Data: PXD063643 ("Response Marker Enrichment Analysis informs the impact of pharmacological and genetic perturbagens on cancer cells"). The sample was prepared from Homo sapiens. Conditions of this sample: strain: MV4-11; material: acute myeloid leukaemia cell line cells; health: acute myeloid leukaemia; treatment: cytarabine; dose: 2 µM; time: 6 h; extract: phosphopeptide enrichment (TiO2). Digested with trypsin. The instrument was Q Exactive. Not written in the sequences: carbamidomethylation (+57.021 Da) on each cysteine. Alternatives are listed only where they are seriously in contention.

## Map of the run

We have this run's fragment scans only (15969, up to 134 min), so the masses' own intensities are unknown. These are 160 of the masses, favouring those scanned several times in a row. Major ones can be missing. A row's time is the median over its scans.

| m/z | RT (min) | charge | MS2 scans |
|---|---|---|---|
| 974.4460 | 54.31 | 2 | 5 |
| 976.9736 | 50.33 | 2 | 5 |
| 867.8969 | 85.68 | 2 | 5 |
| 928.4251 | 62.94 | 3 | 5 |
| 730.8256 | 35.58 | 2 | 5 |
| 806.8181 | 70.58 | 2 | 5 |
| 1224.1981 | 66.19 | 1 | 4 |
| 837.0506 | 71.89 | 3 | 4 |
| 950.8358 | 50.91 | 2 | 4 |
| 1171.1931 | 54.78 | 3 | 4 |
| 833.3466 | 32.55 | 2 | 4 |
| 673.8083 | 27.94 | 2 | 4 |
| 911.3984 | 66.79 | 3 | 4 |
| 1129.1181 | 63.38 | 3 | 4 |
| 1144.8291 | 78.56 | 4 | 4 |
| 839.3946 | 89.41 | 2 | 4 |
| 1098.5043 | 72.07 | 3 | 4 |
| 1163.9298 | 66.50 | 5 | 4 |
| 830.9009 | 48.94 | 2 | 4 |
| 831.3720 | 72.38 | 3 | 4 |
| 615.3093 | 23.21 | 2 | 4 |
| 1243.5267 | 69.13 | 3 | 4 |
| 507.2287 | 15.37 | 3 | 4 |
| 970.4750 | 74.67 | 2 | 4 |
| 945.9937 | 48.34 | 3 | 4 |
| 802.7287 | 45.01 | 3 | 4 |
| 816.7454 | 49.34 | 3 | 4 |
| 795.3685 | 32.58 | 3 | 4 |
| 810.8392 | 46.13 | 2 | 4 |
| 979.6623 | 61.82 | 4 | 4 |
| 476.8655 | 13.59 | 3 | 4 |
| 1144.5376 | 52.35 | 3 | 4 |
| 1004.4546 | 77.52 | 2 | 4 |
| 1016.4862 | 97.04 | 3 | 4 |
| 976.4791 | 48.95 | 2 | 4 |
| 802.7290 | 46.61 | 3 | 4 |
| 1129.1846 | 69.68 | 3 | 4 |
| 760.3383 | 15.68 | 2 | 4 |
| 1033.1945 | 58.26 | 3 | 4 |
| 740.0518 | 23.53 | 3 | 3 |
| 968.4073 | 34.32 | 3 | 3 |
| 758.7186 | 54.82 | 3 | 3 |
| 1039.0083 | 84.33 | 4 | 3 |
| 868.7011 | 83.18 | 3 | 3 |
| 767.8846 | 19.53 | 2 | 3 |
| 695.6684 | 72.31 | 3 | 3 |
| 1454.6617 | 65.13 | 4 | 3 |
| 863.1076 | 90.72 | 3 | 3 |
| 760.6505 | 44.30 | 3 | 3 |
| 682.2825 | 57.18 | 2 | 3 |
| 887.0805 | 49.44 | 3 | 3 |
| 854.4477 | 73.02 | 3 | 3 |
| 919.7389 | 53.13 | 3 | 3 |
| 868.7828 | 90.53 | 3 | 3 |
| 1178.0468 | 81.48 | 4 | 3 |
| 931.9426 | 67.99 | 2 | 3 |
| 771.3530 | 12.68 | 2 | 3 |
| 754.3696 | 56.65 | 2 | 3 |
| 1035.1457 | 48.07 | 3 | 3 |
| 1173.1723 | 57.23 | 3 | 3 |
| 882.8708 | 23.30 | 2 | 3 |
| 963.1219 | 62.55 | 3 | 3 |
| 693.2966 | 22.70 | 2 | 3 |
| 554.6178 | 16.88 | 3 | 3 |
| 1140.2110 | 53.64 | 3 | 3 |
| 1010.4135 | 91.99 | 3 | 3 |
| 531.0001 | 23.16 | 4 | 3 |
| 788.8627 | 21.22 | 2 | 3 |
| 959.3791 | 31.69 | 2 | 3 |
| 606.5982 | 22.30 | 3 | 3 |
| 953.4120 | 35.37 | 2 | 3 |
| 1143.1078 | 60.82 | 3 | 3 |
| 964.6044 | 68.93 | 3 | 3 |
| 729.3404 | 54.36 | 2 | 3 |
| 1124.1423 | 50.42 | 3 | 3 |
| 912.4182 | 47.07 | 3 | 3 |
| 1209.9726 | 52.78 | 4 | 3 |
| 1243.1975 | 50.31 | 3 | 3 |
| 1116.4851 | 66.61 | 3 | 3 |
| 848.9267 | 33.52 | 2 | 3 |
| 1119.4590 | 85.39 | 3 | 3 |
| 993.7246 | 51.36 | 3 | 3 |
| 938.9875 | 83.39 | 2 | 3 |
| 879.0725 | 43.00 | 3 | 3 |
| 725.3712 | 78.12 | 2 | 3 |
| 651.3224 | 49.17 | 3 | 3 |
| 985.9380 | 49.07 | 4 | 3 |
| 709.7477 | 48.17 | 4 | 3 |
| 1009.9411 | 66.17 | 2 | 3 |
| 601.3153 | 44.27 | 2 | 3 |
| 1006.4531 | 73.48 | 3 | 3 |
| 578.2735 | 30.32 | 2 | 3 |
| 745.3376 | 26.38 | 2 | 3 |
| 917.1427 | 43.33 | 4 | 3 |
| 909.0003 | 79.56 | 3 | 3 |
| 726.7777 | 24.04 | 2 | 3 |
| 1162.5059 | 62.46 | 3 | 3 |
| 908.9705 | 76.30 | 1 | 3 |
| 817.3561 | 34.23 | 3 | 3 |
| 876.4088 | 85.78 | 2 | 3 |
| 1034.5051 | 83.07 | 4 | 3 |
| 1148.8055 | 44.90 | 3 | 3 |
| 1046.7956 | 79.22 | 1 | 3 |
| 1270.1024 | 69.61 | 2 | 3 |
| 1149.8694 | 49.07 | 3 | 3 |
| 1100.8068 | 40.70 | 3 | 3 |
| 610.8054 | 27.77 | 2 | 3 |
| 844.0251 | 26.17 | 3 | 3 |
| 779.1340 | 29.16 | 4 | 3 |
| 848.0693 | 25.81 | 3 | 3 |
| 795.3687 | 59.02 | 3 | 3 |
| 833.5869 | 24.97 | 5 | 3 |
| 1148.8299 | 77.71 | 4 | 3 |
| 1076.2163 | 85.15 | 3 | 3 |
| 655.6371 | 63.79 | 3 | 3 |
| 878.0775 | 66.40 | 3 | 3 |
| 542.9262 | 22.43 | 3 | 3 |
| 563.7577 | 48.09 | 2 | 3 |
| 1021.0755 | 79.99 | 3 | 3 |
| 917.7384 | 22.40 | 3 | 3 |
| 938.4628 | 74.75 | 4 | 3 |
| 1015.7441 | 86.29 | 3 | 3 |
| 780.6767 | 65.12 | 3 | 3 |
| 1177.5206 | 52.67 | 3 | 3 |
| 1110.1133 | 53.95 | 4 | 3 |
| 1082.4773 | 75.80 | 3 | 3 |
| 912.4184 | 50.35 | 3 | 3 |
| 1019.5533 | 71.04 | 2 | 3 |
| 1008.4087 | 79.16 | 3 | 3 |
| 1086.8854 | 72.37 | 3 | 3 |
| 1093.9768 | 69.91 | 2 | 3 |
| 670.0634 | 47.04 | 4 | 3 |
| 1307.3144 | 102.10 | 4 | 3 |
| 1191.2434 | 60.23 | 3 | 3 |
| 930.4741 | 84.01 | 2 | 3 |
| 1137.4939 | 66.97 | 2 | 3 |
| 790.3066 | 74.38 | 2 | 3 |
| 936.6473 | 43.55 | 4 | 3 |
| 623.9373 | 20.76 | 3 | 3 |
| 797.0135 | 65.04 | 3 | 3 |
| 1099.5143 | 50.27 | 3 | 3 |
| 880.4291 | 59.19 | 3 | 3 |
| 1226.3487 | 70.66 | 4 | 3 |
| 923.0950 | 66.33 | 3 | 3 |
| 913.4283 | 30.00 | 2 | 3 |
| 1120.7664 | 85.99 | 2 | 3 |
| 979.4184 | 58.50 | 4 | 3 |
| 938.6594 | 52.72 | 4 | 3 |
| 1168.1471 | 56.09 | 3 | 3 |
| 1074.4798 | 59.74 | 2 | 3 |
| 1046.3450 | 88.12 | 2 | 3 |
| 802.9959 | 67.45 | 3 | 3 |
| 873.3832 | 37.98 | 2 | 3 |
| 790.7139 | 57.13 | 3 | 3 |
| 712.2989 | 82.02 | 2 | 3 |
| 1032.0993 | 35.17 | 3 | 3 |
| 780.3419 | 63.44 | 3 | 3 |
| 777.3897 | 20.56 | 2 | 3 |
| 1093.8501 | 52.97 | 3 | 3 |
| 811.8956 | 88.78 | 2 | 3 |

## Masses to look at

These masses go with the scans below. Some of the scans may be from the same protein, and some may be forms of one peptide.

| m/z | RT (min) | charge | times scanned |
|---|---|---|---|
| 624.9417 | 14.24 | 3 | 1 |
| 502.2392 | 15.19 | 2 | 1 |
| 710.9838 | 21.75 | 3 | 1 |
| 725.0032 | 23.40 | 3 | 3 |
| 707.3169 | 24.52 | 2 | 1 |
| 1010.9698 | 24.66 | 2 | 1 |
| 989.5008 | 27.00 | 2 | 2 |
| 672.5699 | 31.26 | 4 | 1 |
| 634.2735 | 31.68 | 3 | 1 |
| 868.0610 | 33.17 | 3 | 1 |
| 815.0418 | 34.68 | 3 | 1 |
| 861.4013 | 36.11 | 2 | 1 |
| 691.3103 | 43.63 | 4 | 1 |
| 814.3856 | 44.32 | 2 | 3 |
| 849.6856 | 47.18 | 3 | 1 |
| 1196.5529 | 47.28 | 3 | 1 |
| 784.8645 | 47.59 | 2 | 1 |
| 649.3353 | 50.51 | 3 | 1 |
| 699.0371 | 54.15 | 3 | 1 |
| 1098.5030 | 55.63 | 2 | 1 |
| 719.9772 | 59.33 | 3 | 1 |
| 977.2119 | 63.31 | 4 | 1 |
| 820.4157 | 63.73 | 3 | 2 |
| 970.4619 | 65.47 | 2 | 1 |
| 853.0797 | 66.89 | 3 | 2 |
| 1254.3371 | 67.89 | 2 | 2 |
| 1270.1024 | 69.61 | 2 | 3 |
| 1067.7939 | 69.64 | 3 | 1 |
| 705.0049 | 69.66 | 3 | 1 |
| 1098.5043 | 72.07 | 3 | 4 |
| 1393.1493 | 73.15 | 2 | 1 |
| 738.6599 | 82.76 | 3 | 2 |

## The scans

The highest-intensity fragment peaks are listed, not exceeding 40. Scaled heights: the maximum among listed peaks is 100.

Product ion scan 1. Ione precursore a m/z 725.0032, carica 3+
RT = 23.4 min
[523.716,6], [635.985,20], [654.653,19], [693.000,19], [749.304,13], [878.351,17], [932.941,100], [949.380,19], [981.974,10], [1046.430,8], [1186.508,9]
Candidate: LPPRQPTVAS(ph)PAESDEENR, likely, 80%; or LPPRQPT(ph)VASPAESDEENR, unlikely, 10%
These differ only in where the modification sits.
From: DNA-binding protein SATB1 (SATB1, Q01826)
Fragment assignments for the first candidate: 523.716 -> y9(2+), 749.304 -> y6, 878.351 -> y7, 932.941 -> y17-H3PO4(2+), 949.380 -> y8, 1046.430 -> y9, 1186.508 -> y11-H3PO4

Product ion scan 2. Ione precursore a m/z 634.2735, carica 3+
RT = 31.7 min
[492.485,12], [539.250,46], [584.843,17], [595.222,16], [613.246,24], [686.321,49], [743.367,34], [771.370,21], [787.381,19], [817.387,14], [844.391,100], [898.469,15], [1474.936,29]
Candidate: RTS(ph)STLDSEGTFNSYR, possible, 40%; or RT(ph)SSTLDSEGTFNSYR, unlikely, 20%; or RTSS(ph)TLDSEGTFNSYR, unlikely, 20%; or RTSST(ph)LDSEGTFNSYR, unlikely, 5%
These differ only in where the modification sits.
From: TBC1 domain family member 5 (TBC1D5, Q92609)
Fragment assignments for the first candidate: 539.250 -> y4, 595.222 -> b5-H2O, 613.246 -> b5, 686.321 -> y5, 743.367 -> b7-H3PO4, 787.381 -> y6, 844.391 -> y7

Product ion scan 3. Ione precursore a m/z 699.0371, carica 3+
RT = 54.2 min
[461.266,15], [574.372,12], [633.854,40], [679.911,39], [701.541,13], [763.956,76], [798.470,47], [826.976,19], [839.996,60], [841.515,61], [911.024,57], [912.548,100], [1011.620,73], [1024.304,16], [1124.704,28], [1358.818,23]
Candidate: SAAATS(ph)PAPHLVAGPLLGTVGK, probable, 85%; or none of these, unlikely, 15%
From: Protein capicua homolog (CIC, Q96RK0)
Fragment assignments: 679.911 -> y14(2+), 763.956 -> y16(2+), 798.470 -> y17-H3PO4(2+), 841.515 -> y9, 912.548 -> y10, 1011.620 -> y11, 1124.704 -> y12, 1358.818 -> y14

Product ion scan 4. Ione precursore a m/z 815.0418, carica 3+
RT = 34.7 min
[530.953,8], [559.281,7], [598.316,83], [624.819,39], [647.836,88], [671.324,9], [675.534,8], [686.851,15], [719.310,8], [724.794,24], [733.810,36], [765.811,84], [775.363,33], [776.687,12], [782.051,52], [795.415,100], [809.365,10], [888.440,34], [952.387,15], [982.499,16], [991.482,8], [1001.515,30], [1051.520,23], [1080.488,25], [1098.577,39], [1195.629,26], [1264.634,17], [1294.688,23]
Candidate: RSDS(ph)QQAVKS(ph)PPLLESPDATR isolated at M+1, possible, 45%; or RS(ph)DSQQAVKS(ph)PPLLESPDATR isolated at M+1, possible, 45%
These differ only in where the modification sits.
From: Sorting nexin-17 (SNX17, Q15036)
Fragment assignments for the first candidate: 559.281 -> y5, 598.316 -> y11(2+), 775.363 -> y7, 782.051 -> precursor-H3PO4(3+), 888.440 -> y8, 952.387 -> b8, 982.499 -> b9-H3PO4, 1001.515 -> y9, 1080.488 -> b9, 1098.577 -> y10, 1195.629 -> y11, 1264.634 -> y12-H3PO4

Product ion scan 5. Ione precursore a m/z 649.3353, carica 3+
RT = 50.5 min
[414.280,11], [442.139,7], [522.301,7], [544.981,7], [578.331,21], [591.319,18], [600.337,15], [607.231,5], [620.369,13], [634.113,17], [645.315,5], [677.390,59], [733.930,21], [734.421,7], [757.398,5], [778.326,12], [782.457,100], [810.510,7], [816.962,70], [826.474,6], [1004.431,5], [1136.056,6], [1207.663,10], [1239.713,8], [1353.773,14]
Candidate: SQS(ph)PINCIRPSVLGPLK, probable, 85%; or none of these, unlikely, 15%
From: PPP2R1A-PPP2R2A-interacting phosphatase regulator 1 (PABIR1, Q96E09)
Fragment assignments: 620.369 -> y11(2+), 677.390 -> y12(2+), 733.930 -> y13(2+), 782.457 -> y14(2+), 810.510 -> y8, 816.962 -> y15-H3PO4(2+), 1353.773 -> y12

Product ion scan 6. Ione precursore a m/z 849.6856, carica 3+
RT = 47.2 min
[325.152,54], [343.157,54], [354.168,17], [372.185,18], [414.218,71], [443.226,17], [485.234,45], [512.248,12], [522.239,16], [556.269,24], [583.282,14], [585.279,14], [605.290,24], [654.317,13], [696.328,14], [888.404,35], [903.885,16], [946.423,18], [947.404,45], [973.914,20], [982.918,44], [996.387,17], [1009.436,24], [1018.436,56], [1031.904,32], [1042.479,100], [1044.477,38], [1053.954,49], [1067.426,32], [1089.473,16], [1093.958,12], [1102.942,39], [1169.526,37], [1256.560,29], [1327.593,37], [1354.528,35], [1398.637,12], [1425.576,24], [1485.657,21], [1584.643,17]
Candidate: AASAAAAS(ph)AAAASAASGS(ph)PGPGEGSAGGEK, unlikely, 20%; or AASAAAASAAAASAAS(ph)GS(ph)PGPGEGSAGGEK, unlikely, 15%; or AASAAAASAAAAS(ph)AASGS(ph)PGPGEGSAGGEK, unlikely, 15%; or AASAAAAS(ph)AAAASAAS(ph)GSPGPGEGSAGGEK, unlikely, 5%; or none of these, possible, 45%
These differ only in where the modification sits.
From: Transcription intermediary factor 1-beta (TRIM28, Q13263), if the peptide is right
Fragment assignments for the first candidate: 372.185 -> b5, 443.226 -> b6, 583.282 -> b8-H3PO4, 605.290 -> y7, 654.317 -> b9-H3PO4, 888.404 -> y10, 947.404 -> b12-H2O, 1042.479 -> y12

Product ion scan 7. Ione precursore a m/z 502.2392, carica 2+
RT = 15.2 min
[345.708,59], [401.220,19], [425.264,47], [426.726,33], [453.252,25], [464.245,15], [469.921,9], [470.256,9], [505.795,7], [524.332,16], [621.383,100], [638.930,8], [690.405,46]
Candidate: SQS(ph)PVHLR, confident, 98%
From: Msx2-interacting protein (SPEN, Q96T58)
Fragment assignments: 345.708 -> y6-H3PO4(2+), 425.264 -> y3, 453.252 -> precursor-H3PO4(2+), 524.332 -> y4, 621.383 -> y5, 690.405 -> y6-H3PO4

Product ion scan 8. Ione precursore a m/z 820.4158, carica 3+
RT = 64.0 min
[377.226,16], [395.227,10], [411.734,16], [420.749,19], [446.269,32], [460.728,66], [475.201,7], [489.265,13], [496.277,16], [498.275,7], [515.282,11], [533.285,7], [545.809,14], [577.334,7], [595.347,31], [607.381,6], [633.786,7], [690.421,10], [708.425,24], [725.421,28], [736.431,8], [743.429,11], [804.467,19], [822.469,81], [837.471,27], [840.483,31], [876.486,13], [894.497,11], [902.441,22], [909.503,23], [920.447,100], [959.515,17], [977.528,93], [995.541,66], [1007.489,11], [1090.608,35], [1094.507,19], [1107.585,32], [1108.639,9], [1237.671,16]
Candidate: TPSPLVLEGTIEQSSPPLS(ph)PTTK, confident, 98%
From: Lymphocyte-specific protein 1 (LSP1, P33241)
Fragment assignments: 395.227 -> internal-PSPL, 411.734 -> y8-H3PO4(2+), 446.269 -> y4, 460.728 -> y8(2+), 496.277 -> b5, 515.282 -> y5-H3PO4, 577.334 -> b6-H2O, 595.347 -> b6, 607.381 -> internal-PSPLVL, 690.421 -> b7-H2O, 708.425 -> b7, 725.421 -> y7-H3PO4, 822.469 -> y8-H3PO4, 837.471 -> b8, 876.486 -> b9-H2O, 894.497 -> b9, 902.441 -> y8-H2O, 909.503 -> y9-H3PO4, 920.447 -> y8, 977.528 -> b10-H2O, 995.541 -> b10, 1007.489 -> y9, 1090.608 -> b11-H2O, 1094.507 -> y10, 1108.639 -> b11, 1237.671 -> b12

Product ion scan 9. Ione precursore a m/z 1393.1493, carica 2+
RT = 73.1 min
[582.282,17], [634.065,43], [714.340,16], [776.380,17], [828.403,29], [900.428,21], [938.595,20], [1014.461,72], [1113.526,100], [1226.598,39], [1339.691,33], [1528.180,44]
Candidate: PEAAQNGQS(ph)PMAALILVADNAGGSHASK, possible, 60%; or none of these, possible, 40%
From: Interferon regulatory factor 2-binding protein 2 (IRF2BP2, Q7Z5L9), if the peptide is right
Fragment assignments: 714.340 -> y8, 828.403 -> y9, 1014.461 -> y11, 1113.526 -> y12, 1226.598 -> y13, 1339.691 -> y14

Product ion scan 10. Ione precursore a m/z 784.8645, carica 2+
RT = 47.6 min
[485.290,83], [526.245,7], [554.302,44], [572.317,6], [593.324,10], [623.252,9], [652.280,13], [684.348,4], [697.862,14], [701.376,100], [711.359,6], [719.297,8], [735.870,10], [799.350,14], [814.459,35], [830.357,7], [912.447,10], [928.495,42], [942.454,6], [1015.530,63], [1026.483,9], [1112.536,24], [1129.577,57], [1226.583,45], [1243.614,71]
Candidate: NLNNSNLFS(ph)PVNR, confident, 99%
From: Nuclear pore complex protein Nup98-Nup96 (NUP98, P52948)
Fragment assignments: 485.290 -> y4, 554.302 -> y5-H3PO4, 652.280 -> y5, 701.376 -> y6-H3PO4, 735.870 -> precursor-H3PO4(2+), 799.350 -> y6, 814.459 -> y7-H3PO4, 912.447 -> y7, 928.495 -> y8-H3PO4, 1015.530 -> y9-H3PO4, 1026.483 -> y8, 1129.577 -> y10-H3PO4, 1243.614 -> y11-H3PO4

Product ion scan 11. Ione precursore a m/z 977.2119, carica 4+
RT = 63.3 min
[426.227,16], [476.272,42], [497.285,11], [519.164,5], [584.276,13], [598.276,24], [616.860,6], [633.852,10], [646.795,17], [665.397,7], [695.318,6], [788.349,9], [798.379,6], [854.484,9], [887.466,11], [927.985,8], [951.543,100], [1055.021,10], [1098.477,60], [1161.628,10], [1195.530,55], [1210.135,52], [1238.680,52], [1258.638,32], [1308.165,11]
Candidate: SDNSDIRPSGS(ph)PPPPTLPAS(ph)PSNHVSSLPPFIAPPGR, possible, 45%; or SDNSDIRPS(ph)GSPPPPTLPAS(ph)PSNHVSSLPPFIAPPGR, unlikely, 15%; or SDNSDIRPSGS(ph)PPPPTLPASPS(ph)NHVSSLPPFIAPPGR, unlikely, 10%; or SDNSDIRPSGS(ph)PPPPT(ph)LPASPSNHVSSLPPFIAPPGR, unlikely, 5%; or none of these, unlikely, 25%
These differ only in where the modification sits.
From: Histone-lysine N-methyltransferase 2C (KMT2C, Q8NEZ4), if the peptide is right
Fragment assignments for the first candidate: 476.272 -> y9(2+), 497.285 -> y5, 519.164 -> b5, 598.276 -> b12-H3PO4(2+), 646.795 -> b13-H3PO4(2+), 695.318 -> b14-H3PO4(2+), 788.349 -> b7, 854.484 -> y8, 951.543 -> y9, 1098.477 -> b11-H3PO4, 1195.530 -> b12-H3PO4, 1238.680 -> y12, 1258.638 -> y24(2+)

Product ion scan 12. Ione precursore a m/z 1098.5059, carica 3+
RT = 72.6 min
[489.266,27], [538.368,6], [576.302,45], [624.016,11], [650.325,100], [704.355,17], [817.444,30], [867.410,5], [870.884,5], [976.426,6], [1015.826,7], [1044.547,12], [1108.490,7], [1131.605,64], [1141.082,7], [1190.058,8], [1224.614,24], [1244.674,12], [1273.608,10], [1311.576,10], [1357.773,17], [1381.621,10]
Candidate: HSVTAAT(ph)PPPS(ph)PTSGESGDLLSNLLQSPSSAK, unlikely, 35%; or HS(ph)VTAATPPPS(ph)PTSGESGDLLSNLLQSPSSAK, unlikely, 20%; or HSVT(ph)AATPPPS(ph)PTSGESGDLLSNLLQSPSSAK, unlikely, 10%; or none of these, unlikely, 35%
These differ only in where the modification sits.
From: Exportin-6 (XPO6, Q96QU8), if the peptide is right
Fragment assignments for the first candidate: 489.266 -> y5, 576.302 -> y6, 650.325 -> b7-H3PO4, 704.355 -> y7, 817.444 -> y8, 976.426 -> b20-H3PO4(2+), 1108.490 -> b11-H3PO4, 1131.605 -> y11, 1190.058 -> b24-H3PO4(2+), 1224.614 -> y25-H3PO4(2+), 1244.674 -> y12, 1273.608 -> y25(2+), 1357.773 -> y13

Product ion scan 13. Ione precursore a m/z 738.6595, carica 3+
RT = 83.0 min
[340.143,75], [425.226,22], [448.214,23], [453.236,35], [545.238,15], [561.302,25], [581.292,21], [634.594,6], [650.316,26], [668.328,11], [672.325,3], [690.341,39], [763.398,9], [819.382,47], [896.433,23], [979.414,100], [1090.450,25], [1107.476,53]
Candidate: (ac)-S(ph)LDIQSLDIQCEELSDAR, confident, 98%
From: Ribonuclease inhibitor (RNH1, P13489)
Fragment assignments: 448.214 -> y4, 453.236 -> b4-H3PO4, 545.238 -> y9-H2O(2+), 561.302 -> y5, 581.292 -> b5-H3PO4, 668.328 -> b6-H3PO4, 672.325 -> y6-H2O, 690.341 -> y6, 819.382 -> y7, 896.433 -> b8-H3PO4, 979.414 -> y8, 1107.476 -> precursor(2+)

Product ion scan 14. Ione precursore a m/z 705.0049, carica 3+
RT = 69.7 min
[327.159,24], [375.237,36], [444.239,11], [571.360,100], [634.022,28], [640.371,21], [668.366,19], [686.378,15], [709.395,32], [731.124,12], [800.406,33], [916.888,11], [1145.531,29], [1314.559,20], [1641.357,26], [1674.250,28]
Candidate: SGSIVELIAGGGSSCS(ph)PVLSR, probable, 85%; or none of these, unlikely, 15%
From: Huntingtin (HTT, P42858)
Fragment assignments: 375.237 -> y3, 571.360 -> y5, 668.366 -> b7-H2O, 686.378 -> b7, 800.406 -> y7-H3PO4, 1314.559 -> y13

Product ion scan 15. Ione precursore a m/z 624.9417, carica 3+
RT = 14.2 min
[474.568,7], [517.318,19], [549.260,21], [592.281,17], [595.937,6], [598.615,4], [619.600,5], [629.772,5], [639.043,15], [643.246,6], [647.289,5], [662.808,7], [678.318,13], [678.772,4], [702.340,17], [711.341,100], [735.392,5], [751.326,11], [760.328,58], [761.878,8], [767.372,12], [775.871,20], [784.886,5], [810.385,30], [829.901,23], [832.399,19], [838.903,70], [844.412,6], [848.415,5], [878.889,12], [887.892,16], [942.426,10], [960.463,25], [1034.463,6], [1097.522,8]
Candidate: SHSS(ph)PSLHQDEAPTTAK, possible, 45%; or SHS(ph)SPSLHQDEAPTTAK, unlikely, 20%; or S(ph)HSSPSLHQDEAPTTAK, unlikely, 15%; or SHSSPS(ph)LHQDEAPTTAK, unlikely, 10%
These differ only in where the modification sits.
From: PH and SEC7 domain-containing protein 4 (PSD4, Q8NDX1)
Fragment assignments for the first candidate: 549.260 -> y10(2+), 592.281 -> precursor-H3PO4(3+), 629.772 -> b12-H3PO4(2+), 643.246 -> b11(2+), 678.318 -> b7-H3PO4, 678.772 -> b12(2+), 775.871 -> y15-H3PO4(2+), 832.399 -> y8, 844.412 -> y16-H3PO4(2+), 960.463 -> y9, 1097.522 -> y10

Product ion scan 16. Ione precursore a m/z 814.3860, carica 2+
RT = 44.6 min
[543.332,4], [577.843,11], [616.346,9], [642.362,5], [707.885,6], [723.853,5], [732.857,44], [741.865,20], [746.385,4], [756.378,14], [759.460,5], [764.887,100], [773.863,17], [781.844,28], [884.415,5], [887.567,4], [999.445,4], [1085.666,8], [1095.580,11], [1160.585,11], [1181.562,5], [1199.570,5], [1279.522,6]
Candidate: DMES(ph)PTKLDVTLAK, confident, 99%
From: Microtubule-associated protein 4 (MAP4, P27816)
Fragment assignments: 543.332 -> y10(2+), 577.843 -> y11-H3PO4(2+), 642.362 -> y12-H3PO4(2+), 707.885 -> y13-H3PO4(2+), 759.460 -> y7, 884.415 -> b8-H3PO4, 887.567 -> y8, 999.445 -> b9-H3PO4, 1085.666 -> y10, 1199.570 -> b11-H3PO4, 1279.522 -> b11-H2O

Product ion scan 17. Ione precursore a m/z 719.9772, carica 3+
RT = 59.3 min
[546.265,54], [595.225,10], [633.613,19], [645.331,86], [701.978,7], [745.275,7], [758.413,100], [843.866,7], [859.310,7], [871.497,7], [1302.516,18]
Candidate: KFS(ph)AACNFS(ph)NILVNQER, probable, 90%
From: Endonuclease/exonuclease/phosphatase family domain-containing protein 1 (EEPD1, Q7L9B9)
Fragment assignments: 546.265 -> y4, 595.225 -> b10-H3PO4(2+), 645.331 -> y5, 745.275 -> b6, 758.413 -> y6, 859.310 -> b7, 871.497 -> y7, 1302.516 -> b11-H3PO4

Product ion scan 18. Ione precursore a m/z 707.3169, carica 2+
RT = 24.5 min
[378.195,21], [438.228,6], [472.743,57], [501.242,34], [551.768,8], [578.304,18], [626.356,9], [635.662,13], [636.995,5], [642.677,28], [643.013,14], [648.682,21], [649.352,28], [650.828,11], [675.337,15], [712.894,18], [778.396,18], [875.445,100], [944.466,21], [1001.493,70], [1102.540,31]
Candidate: GGVTGS(ph)PEASISGSK, confident, 99%
From: Neuroblast differentiation-associated protein AHNAK (AHNAK, Q09666)
Fragment assignments: 378.195 -> y4, 438.228 -> y9(2+), 472.743 -> y10-H3PO4(2+), 501.242 -> y11-H3PO4(2+), 551.768 -> y12-H3PO4(2+), 578.304 -> y6, 649.352 -> y7, 778.396 -> y8, 875.445 -> y9, 944.466 -> y10-H3PO4, 1001.493 -> y11-H3PO4, 1102.540 -> y12-H3PO4

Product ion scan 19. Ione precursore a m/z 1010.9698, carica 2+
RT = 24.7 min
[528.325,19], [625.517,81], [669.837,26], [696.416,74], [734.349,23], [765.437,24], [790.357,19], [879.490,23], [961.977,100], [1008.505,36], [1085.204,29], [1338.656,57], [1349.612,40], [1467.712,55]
Candidate: VNLEESSGVENS(ph)PAGARPK, probable, 90%
From: Sec1 family domain-containing protein 1 (SCFD1, Q8WVM8)
Fragment assignments: 528.325 -> y5, 669.837 -> y14-H3PO4(2+), 696.416 -> y7, 734.349 -> y15-H3PO4(2+), 765.437 -> y8-H3PO4, 879.490 -> y9-H3PO4, 961.977 -> precursor-H3PO4(2+), 1008.505 -> y10-H3PO4, 1338.656 -> y14-H3PO4, 1349.612 -> y13, 1467.712 -> y15-H3PO4

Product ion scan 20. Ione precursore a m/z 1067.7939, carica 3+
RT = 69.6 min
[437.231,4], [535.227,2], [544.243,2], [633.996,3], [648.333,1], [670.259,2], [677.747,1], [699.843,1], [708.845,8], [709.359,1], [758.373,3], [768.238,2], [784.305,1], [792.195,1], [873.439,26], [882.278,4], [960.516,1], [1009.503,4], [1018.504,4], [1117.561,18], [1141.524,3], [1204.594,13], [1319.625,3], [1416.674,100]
Candidate: TCNS(ph)PQNSTDSVSDIVPDSPFPGALGSDTR, likely, 80%; or T(ph)CNSPQNSTDSVSDIVPDSPFPGALGSDTR, unlikely, 5%
These differ only in where the modification sits.
From: Ubiquitin carboxyl-terminal hydrolase 10 (USP10, Q14694)
Fragment assignments for the first candidate: 437.231 -> y9(2+), 544.243 -> internal-PDSPF, 648.333 -> y6, 670.259 -> b6-H3PO4, 699.843 -> y14-H2O(2+), 708.845 -> y14(2+), 758.373 -> y15(2+), 768.238 -> b6, 784.305 -> b7-H3PO4, 873.439 -> y9, 882.278 -> b7, 1117.561 -> y11, 1204.594 -> y12, 1319.625 -> y13, 1416.674 -> y14

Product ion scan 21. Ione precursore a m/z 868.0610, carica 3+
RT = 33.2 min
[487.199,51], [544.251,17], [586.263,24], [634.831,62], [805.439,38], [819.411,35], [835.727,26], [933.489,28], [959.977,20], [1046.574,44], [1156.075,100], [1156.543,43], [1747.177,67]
Candidate: GHYEVTGS(ph)DDETGKLQGSGVSLASK, unlikely, 30%; or GHYEVT(ph)GSDDETGKLQGSGVSLASK, unlikely, 15%; or GHYEVTGSDDET(ph)GKLQGSGVSLASK, unlikely, 15%; or none of these, possible, 40%
These differ only in where the modification sits.
From: Neuroblast differentiation-associated protein AHNAK (AHNAK, Q09666), if the peptide is right
Fragment assignments for the first candidate: 487.199 -> b4, 586.263 -> b5, 805.439 -> y9, 933.489 -> y10, 959.977 -> y20-H3PO4(2+), 1046.574 -> y11

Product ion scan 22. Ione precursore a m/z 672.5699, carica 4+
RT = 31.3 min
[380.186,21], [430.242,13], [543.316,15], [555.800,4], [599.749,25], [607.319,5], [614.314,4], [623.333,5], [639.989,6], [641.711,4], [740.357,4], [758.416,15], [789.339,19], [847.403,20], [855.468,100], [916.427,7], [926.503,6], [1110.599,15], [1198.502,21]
Candidate: S(ph)PSPPTQHTGQPPGQPSAPSQLSAPR, possible, 40%; or SPS(ph)PPTQHTGQPPGQPSAPSQLSAPR, unlikely, 35%; or SPSPPTQHT(ph)GQPPGQPSAPSQLSAPR, unlikely, 5%; or SPSPPT(ph)QHTGQPPGQPSAPSQLSAPR, unlikely, 5%
These differ only in where the modification sits.
From: Rho GTPase-activating protein 17 (ARHGAP17, Q68EM7)
Fragment assignments for the first candidate: 430.242 -> y4, 543.316 -> y5, 555.800 -> y11(2+), 599.749 -> b11(2+), 740.357 -> b15-H3PO4(2+), 758.416 -> y7, 789.339 -> b15(2+), 855.468 -> y8, 916.427 -> b19-H3PO4(2+), 926.503 -> y9, 1110.599 -> y11, 1198.502 -> b11

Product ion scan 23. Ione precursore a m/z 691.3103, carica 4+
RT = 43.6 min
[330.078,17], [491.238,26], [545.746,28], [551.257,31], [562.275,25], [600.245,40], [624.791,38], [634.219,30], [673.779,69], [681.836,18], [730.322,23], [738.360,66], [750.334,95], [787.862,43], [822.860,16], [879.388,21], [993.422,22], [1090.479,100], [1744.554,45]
Candidate: ARPPS(ph)EHNTEFLNVPDQGMAGMQR, likely, 70%; or ARPPSEHNT(ph)EFLNVPDQGMAGMQR, unlikely, 20%
These differ only in where the modification sits.
From: Unconventional myosin-If (MYO1F, O00160)
Fragment assignments for the first candidate: 491.238 -> y4, 545.746 -> y10(2+), 551.257 -> b10-H3PO4(2+), 562.275 -> y5, 600.245 -> b10(2+), 624.791 -> b11-H3PO4(2+), 673.779 -> b11(2+), 730.322 -> b12(2+), 738.360 -> b13-H3PO4(2+), 750.334 -> y7, 993.422 -> y9, 1090.479 -> y10

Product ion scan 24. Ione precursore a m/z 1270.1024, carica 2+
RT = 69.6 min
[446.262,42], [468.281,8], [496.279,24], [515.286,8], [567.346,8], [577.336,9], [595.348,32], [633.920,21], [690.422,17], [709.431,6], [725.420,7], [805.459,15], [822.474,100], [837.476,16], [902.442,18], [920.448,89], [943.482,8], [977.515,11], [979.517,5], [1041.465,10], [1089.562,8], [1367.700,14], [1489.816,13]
Candidate: TPSPLVLEGTIEQSS(ph)PPLS(ph)PTTK, possible, 50%; or TPSPLVLEGT(ph)IEQSSPPLS(ph)PTTK, unlikely, 30%; or TPSPLVLEGTIEQS(ph)SPPLS(ph)PTTK, unlikely, 5%
These differ only in where the modification sits.
From: Lymphocyte-specific protein 1 (LSP1, P33241)
Fragment assignments for the first candidate: 446.262 -> y4, 468.281 -> a5, 496.279 -> b5, 515.286 -> y5-H3PO4, 577.336 -> b6-H2O, 595.348 -> b6, 690.422 -> b7-H2O, 725.420 -> y7-H3PO4, 822.474 -> y8-H3PO4, 837.476 -> b8, 902.442 -> y8-H2O, 920.448 -> y8

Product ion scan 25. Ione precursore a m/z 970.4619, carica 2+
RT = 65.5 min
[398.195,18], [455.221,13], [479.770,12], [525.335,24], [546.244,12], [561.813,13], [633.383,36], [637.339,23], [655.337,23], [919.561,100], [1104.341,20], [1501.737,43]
Candidate: ALS(ph)SGGSITS(ph)PPLSPALPK, unlikely, 30%; or ALSS(ph)GGSITS(ph)PPLSPALPK, unlikely, 30%; or ALSSGGS(ph)ITS(ph)PPLSPALPK, unlikely, 15%; or none of these, unlikely, 25%
These differ only in where the modification sits.
From: GRB10-interacting GYF protein 2 (GIGYF2, Q6Y7W6), if the peptide is right
Fragment assignments for the first candidate: 398.195 -> b5-H3PO4, 455.221 -> b6-H3PO4, 525.335 -> y5, 655.337 -> b8-H3PO4, 919.561 -> y9, 1501.737 -> y15

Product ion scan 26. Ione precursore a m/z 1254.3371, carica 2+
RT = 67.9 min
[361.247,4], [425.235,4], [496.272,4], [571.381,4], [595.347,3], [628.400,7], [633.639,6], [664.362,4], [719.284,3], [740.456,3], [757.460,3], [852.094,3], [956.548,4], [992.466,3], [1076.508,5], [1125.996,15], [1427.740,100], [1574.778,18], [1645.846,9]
Candidate: not identified

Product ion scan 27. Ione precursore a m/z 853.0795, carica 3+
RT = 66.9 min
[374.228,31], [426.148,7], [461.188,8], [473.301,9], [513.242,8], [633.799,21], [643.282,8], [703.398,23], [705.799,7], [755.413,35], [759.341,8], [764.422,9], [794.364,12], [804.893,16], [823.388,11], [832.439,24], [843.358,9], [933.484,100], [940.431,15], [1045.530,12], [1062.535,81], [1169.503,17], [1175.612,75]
Candidate: LTQTS(ph)STEQLNVLETETEVLNK, unlikely, 25%; or LTQTSS(ph)TEQLNVLETETEVLNK, unlikely, 20%; or LTQT(ph)SSTEQLNVLETETEVLNK, unlikely, 15%; or LT(ph)QTSSTEQLNVLETETEVLNK, unlikely, 15%; or none of these, unlikely, 25%
These differ only in where the modification sits.
From: WD repeat-containing protein 44 (WDR44, Q5JSH3), if the peptide is right
Fragment assignments for the first candidate: 461.188 -> internal-ETET, 473.301 -> y4, 703.398 -> y6, 832.439 -> y7, 933.484 -> y8, 1062.535 -> y9, 1169.503 -> b10, 1175.612 -> y10

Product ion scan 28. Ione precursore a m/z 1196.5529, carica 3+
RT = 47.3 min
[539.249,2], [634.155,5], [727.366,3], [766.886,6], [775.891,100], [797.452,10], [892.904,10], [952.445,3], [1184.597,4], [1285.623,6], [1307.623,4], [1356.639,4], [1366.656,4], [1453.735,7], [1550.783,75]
Candidate: TSSVVEEHFQASVS(ph)PTEAAPPATGDQSPGLGTQPK, unlikely, 35%; or TSSVVEEHFQAS(ph)VSPTEAAPPATGDQSPGLGTQPK, unlikely, 5%; or TSS(ph)VVEEHFQASVSPTEAAPPATGDQSPGLGTQPK, unlikely, 5%; or TS(ph)SVVEEHFQASVSPTEAAPPATGDQSPGLGTQPK, unlikely, 5%; or none of these, possible, 50%
These differ only in where the modification sits.
From: Zinc finger ZZ-type and EF-hand domain-containing protein 1 (ZZEF1, O43149), if the peptide is right
Fragment assignments for the first candidate: 539.249 -> internal-PPATGD, 727.366 -> y15(2+), 766.886 -> y16-H2O(2+), 775.891 -> y16(2+), 797.452 -> y8, 1184.597 -> y12, 1285.623 -> y13, 1453.735 -> y15, 1550.783 -> y16

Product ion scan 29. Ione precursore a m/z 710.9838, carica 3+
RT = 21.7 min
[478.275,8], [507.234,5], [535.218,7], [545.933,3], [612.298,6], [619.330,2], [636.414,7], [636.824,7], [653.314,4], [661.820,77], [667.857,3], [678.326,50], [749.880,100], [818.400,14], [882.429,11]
Candidate: S(ph)EAGAHPEGMEGATRPGLQR, probable, 90%
From: S-geranylgeranyl-glutathione receptor P2RY8 (P2RY8, Q86VZ1)
Fragment assignments: 478.275 -> y9(2+), 535.218 -> b6-H3PO4, 612.298 -> y18(3+), 636.824 -> y12(2+), 678.326 -> precursor-H3PO4(3+), 818.400 -> y15(2+), 882.429 -> y17(2+)

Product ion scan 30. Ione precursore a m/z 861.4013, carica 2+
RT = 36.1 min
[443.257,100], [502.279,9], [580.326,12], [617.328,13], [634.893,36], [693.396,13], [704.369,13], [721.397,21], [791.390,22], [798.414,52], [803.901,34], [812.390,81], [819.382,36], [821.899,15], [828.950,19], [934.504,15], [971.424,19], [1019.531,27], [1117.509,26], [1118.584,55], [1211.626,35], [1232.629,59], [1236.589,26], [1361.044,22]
Candidate: EYVNVS(ph)QELHPGAAK, probable, 90%
From: Linker for activation of T-cells family member 1 (LAT, O43561)
Fragment assignments: 443.257 -> y5, 580.326 -> y6, 693.396 -> y7, 1019.531 -> y10-H3PO4, 1117.509 -> y10, 1118.584 -> y11-H3PO4, 1232.629 -> y12-H3PO4

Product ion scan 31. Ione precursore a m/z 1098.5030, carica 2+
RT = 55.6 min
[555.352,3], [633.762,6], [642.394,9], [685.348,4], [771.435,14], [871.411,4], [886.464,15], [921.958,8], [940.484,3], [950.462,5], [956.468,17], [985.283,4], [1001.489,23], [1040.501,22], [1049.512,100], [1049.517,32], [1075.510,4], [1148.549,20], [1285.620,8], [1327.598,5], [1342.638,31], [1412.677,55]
Candidate: no reliable match

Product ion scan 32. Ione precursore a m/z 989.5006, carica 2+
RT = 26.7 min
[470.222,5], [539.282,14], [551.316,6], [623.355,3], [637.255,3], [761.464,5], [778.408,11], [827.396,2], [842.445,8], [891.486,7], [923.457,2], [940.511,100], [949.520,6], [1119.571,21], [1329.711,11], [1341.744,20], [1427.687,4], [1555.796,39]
Candidate: VPKPEPIPEPKEPS(ph)PEK, probable, 90%
From: Serine/arginine repetitive matrix protein 1 (SRRM1, Q8IYB3)
Fragment assignments: 539.282 -> y5-H3PO4, 551.316 -> b5, 637.255 -> y5, 761.464 -> b7, 778.408 -> y14-H3PO4(2+), 827.396 -> y14(2+), 842.445 -> y15-H3PO4(2+), 940.511 -> precursor-H3PO4(2+), 1119.571 -> y10-H3PO4, 1329.711 -> y12-H3PO4, 1341.744 -> b12, 1427.687 -> y12, 1555.796 -> y14-H3PO4

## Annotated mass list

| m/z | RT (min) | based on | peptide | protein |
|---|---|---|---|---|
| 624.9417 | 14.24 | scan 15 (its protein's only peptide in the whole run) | SHSS(ph)PSLHQDEAPTTAK (site uncertain) | PSD4 (rests on one peptide) |
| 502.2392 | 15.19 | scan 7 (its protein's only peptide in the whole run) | SQS(ph)PVHLR | SPEN (rests on one peptide) |
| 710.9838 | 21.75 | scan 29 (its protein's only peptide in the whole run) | S(ph)EAGAHPEGMEGATRPGLQR | P2RY8 (rests on one peptide) |
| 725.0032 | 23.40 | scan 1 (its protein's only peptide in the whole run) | LPPRQPTVAS(ph)PAESDEENR (site uncertain) | SATB1 (rests on one peptide) |
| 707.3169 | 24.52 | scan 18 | GGVTGS(ph)PEASISGSK | AHNAK |
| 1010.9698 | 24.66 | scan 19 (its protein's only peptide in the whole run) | VNLEESSGVENS(ph)PAGARPK | SCFD1 (rests on one peptide) |
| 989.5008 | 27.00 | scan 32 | VPKPEPIPEPKEPS(ph)PEK | SRRM1 |
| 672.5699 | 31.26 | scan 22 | S(ph)PSPPTQHTGQPPGQPSAPSQLSAPR (site uncertain) | ARHGAP17 |
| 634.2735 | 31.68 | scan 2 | RTS(ph)STLDSEGTFNSYR (site uncertain) | TBC1D5 |
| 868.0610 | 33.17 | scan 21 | GHYEVTGS(ph)DDETGKLQGSGVSLASK (only a guess) | AHNAK, if the peptide is right |
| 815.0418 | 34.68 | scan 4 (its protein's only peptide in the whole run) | RSDS(ph)QQAVKS(ph)PPLLESPDATR isolated at M+1 (site uncertain) | SNX17 (rests on one peptide) |
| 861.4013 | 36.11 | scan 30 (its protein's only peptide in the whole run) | EYVNVS(ph)QELHPGAAK | LAT (rests on one peptide) |
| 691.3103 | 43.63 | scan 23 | ARPPS(ph)EHNTEFLNVPDQGMAGMQR (site uncertain) | MYO1F |
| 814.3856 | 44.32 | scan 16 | DMES(ph)PTKLDVTLAK | MAP4 |
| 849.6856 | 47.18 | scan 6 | AASAAAAS(ph)AAAASAASGS(ph)PGPGEGSAGGEK (only a guess) | TRIM28, if the peptide is right |
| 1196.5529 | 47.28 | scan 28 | TSSVVEEHFQASVS(ph)PTEAAPPATGDQSPGLGTQPK (only a guess) | ZZEF1, if the peptide is right |
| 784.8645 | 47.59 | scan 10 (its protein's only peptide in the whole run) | NLNNSNLFS(ph)PVNR | NUP98 (rests on one peptide) |
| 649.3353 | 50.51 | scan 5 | SQS(ph)PINCIRPSVLGPLK | PABIR1 |
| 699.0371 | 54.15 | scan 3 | SAAATS(ph)PAPHLVAGPLLGTVGK | CIC |
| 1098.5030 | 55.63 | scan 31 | not assigned | - |
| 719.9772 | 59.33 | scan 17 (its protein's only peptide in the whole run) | KFS(ph)AACNFS(ph)NILVNQER | EEPD1 (rests on one peptide) |
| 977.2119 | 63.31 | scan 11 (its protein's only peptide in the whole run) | SDNSDIRPSGS(ph)PPPPTLPAS(ph)PSNHVSSLPPFIAPPGR (only a guess) | KMT2C, if the peptide is right (rests on one peptide) |
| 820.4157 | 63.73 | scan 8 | TPSPLVLEGTIEQSSPPLS(ph)PTTK | LSP1 |
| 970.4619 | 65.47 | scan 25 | ALS(ph)SGGSITS(ph)PPLSPALPK (only a guess) | GIGYF2, if the peptide is right |
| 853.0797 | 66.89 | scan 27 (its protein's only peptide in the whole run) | LTQTS(ph)STEQLNVLETETEVLNK (only a guess) | WDR44, if the peptide is right (rests on one peptide) |
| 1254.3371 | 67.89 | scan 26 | not assigned | - |
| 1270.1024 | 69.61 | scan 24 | TPSPLVLEGTIEQSS(ph)PPLS(ph)PTTK (site uncertain) | LSP1 |
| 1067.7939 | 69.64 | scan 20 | TCNS(ph)PQNSTDSVSDIVPDSPFPGALGSDTR (site uncertain) | USP10 |
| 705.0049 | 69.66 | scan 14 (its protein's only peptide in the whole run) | SGSIVELIAGGGSSCS(ph)PVLSR | HTT (rests on one peptide) |
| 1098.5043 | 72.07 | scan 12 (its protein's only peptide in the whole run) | HSVTAAT(ph)PPPS(ph)PTSGESGDLLSNLLQSPSSAK (only a guess) | XPO6, if the peptide is right (rests on one peptide) |
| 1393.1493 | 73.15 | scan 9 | PEAAQNGQS(ph)PMAALILVADNAGGSHASK (uncertain) | IRF2BP2, if the peptide is right |
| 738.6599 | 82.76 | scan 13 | (ac)-S(ph)LDIQSLDIQCEELSDAR | RNH1 |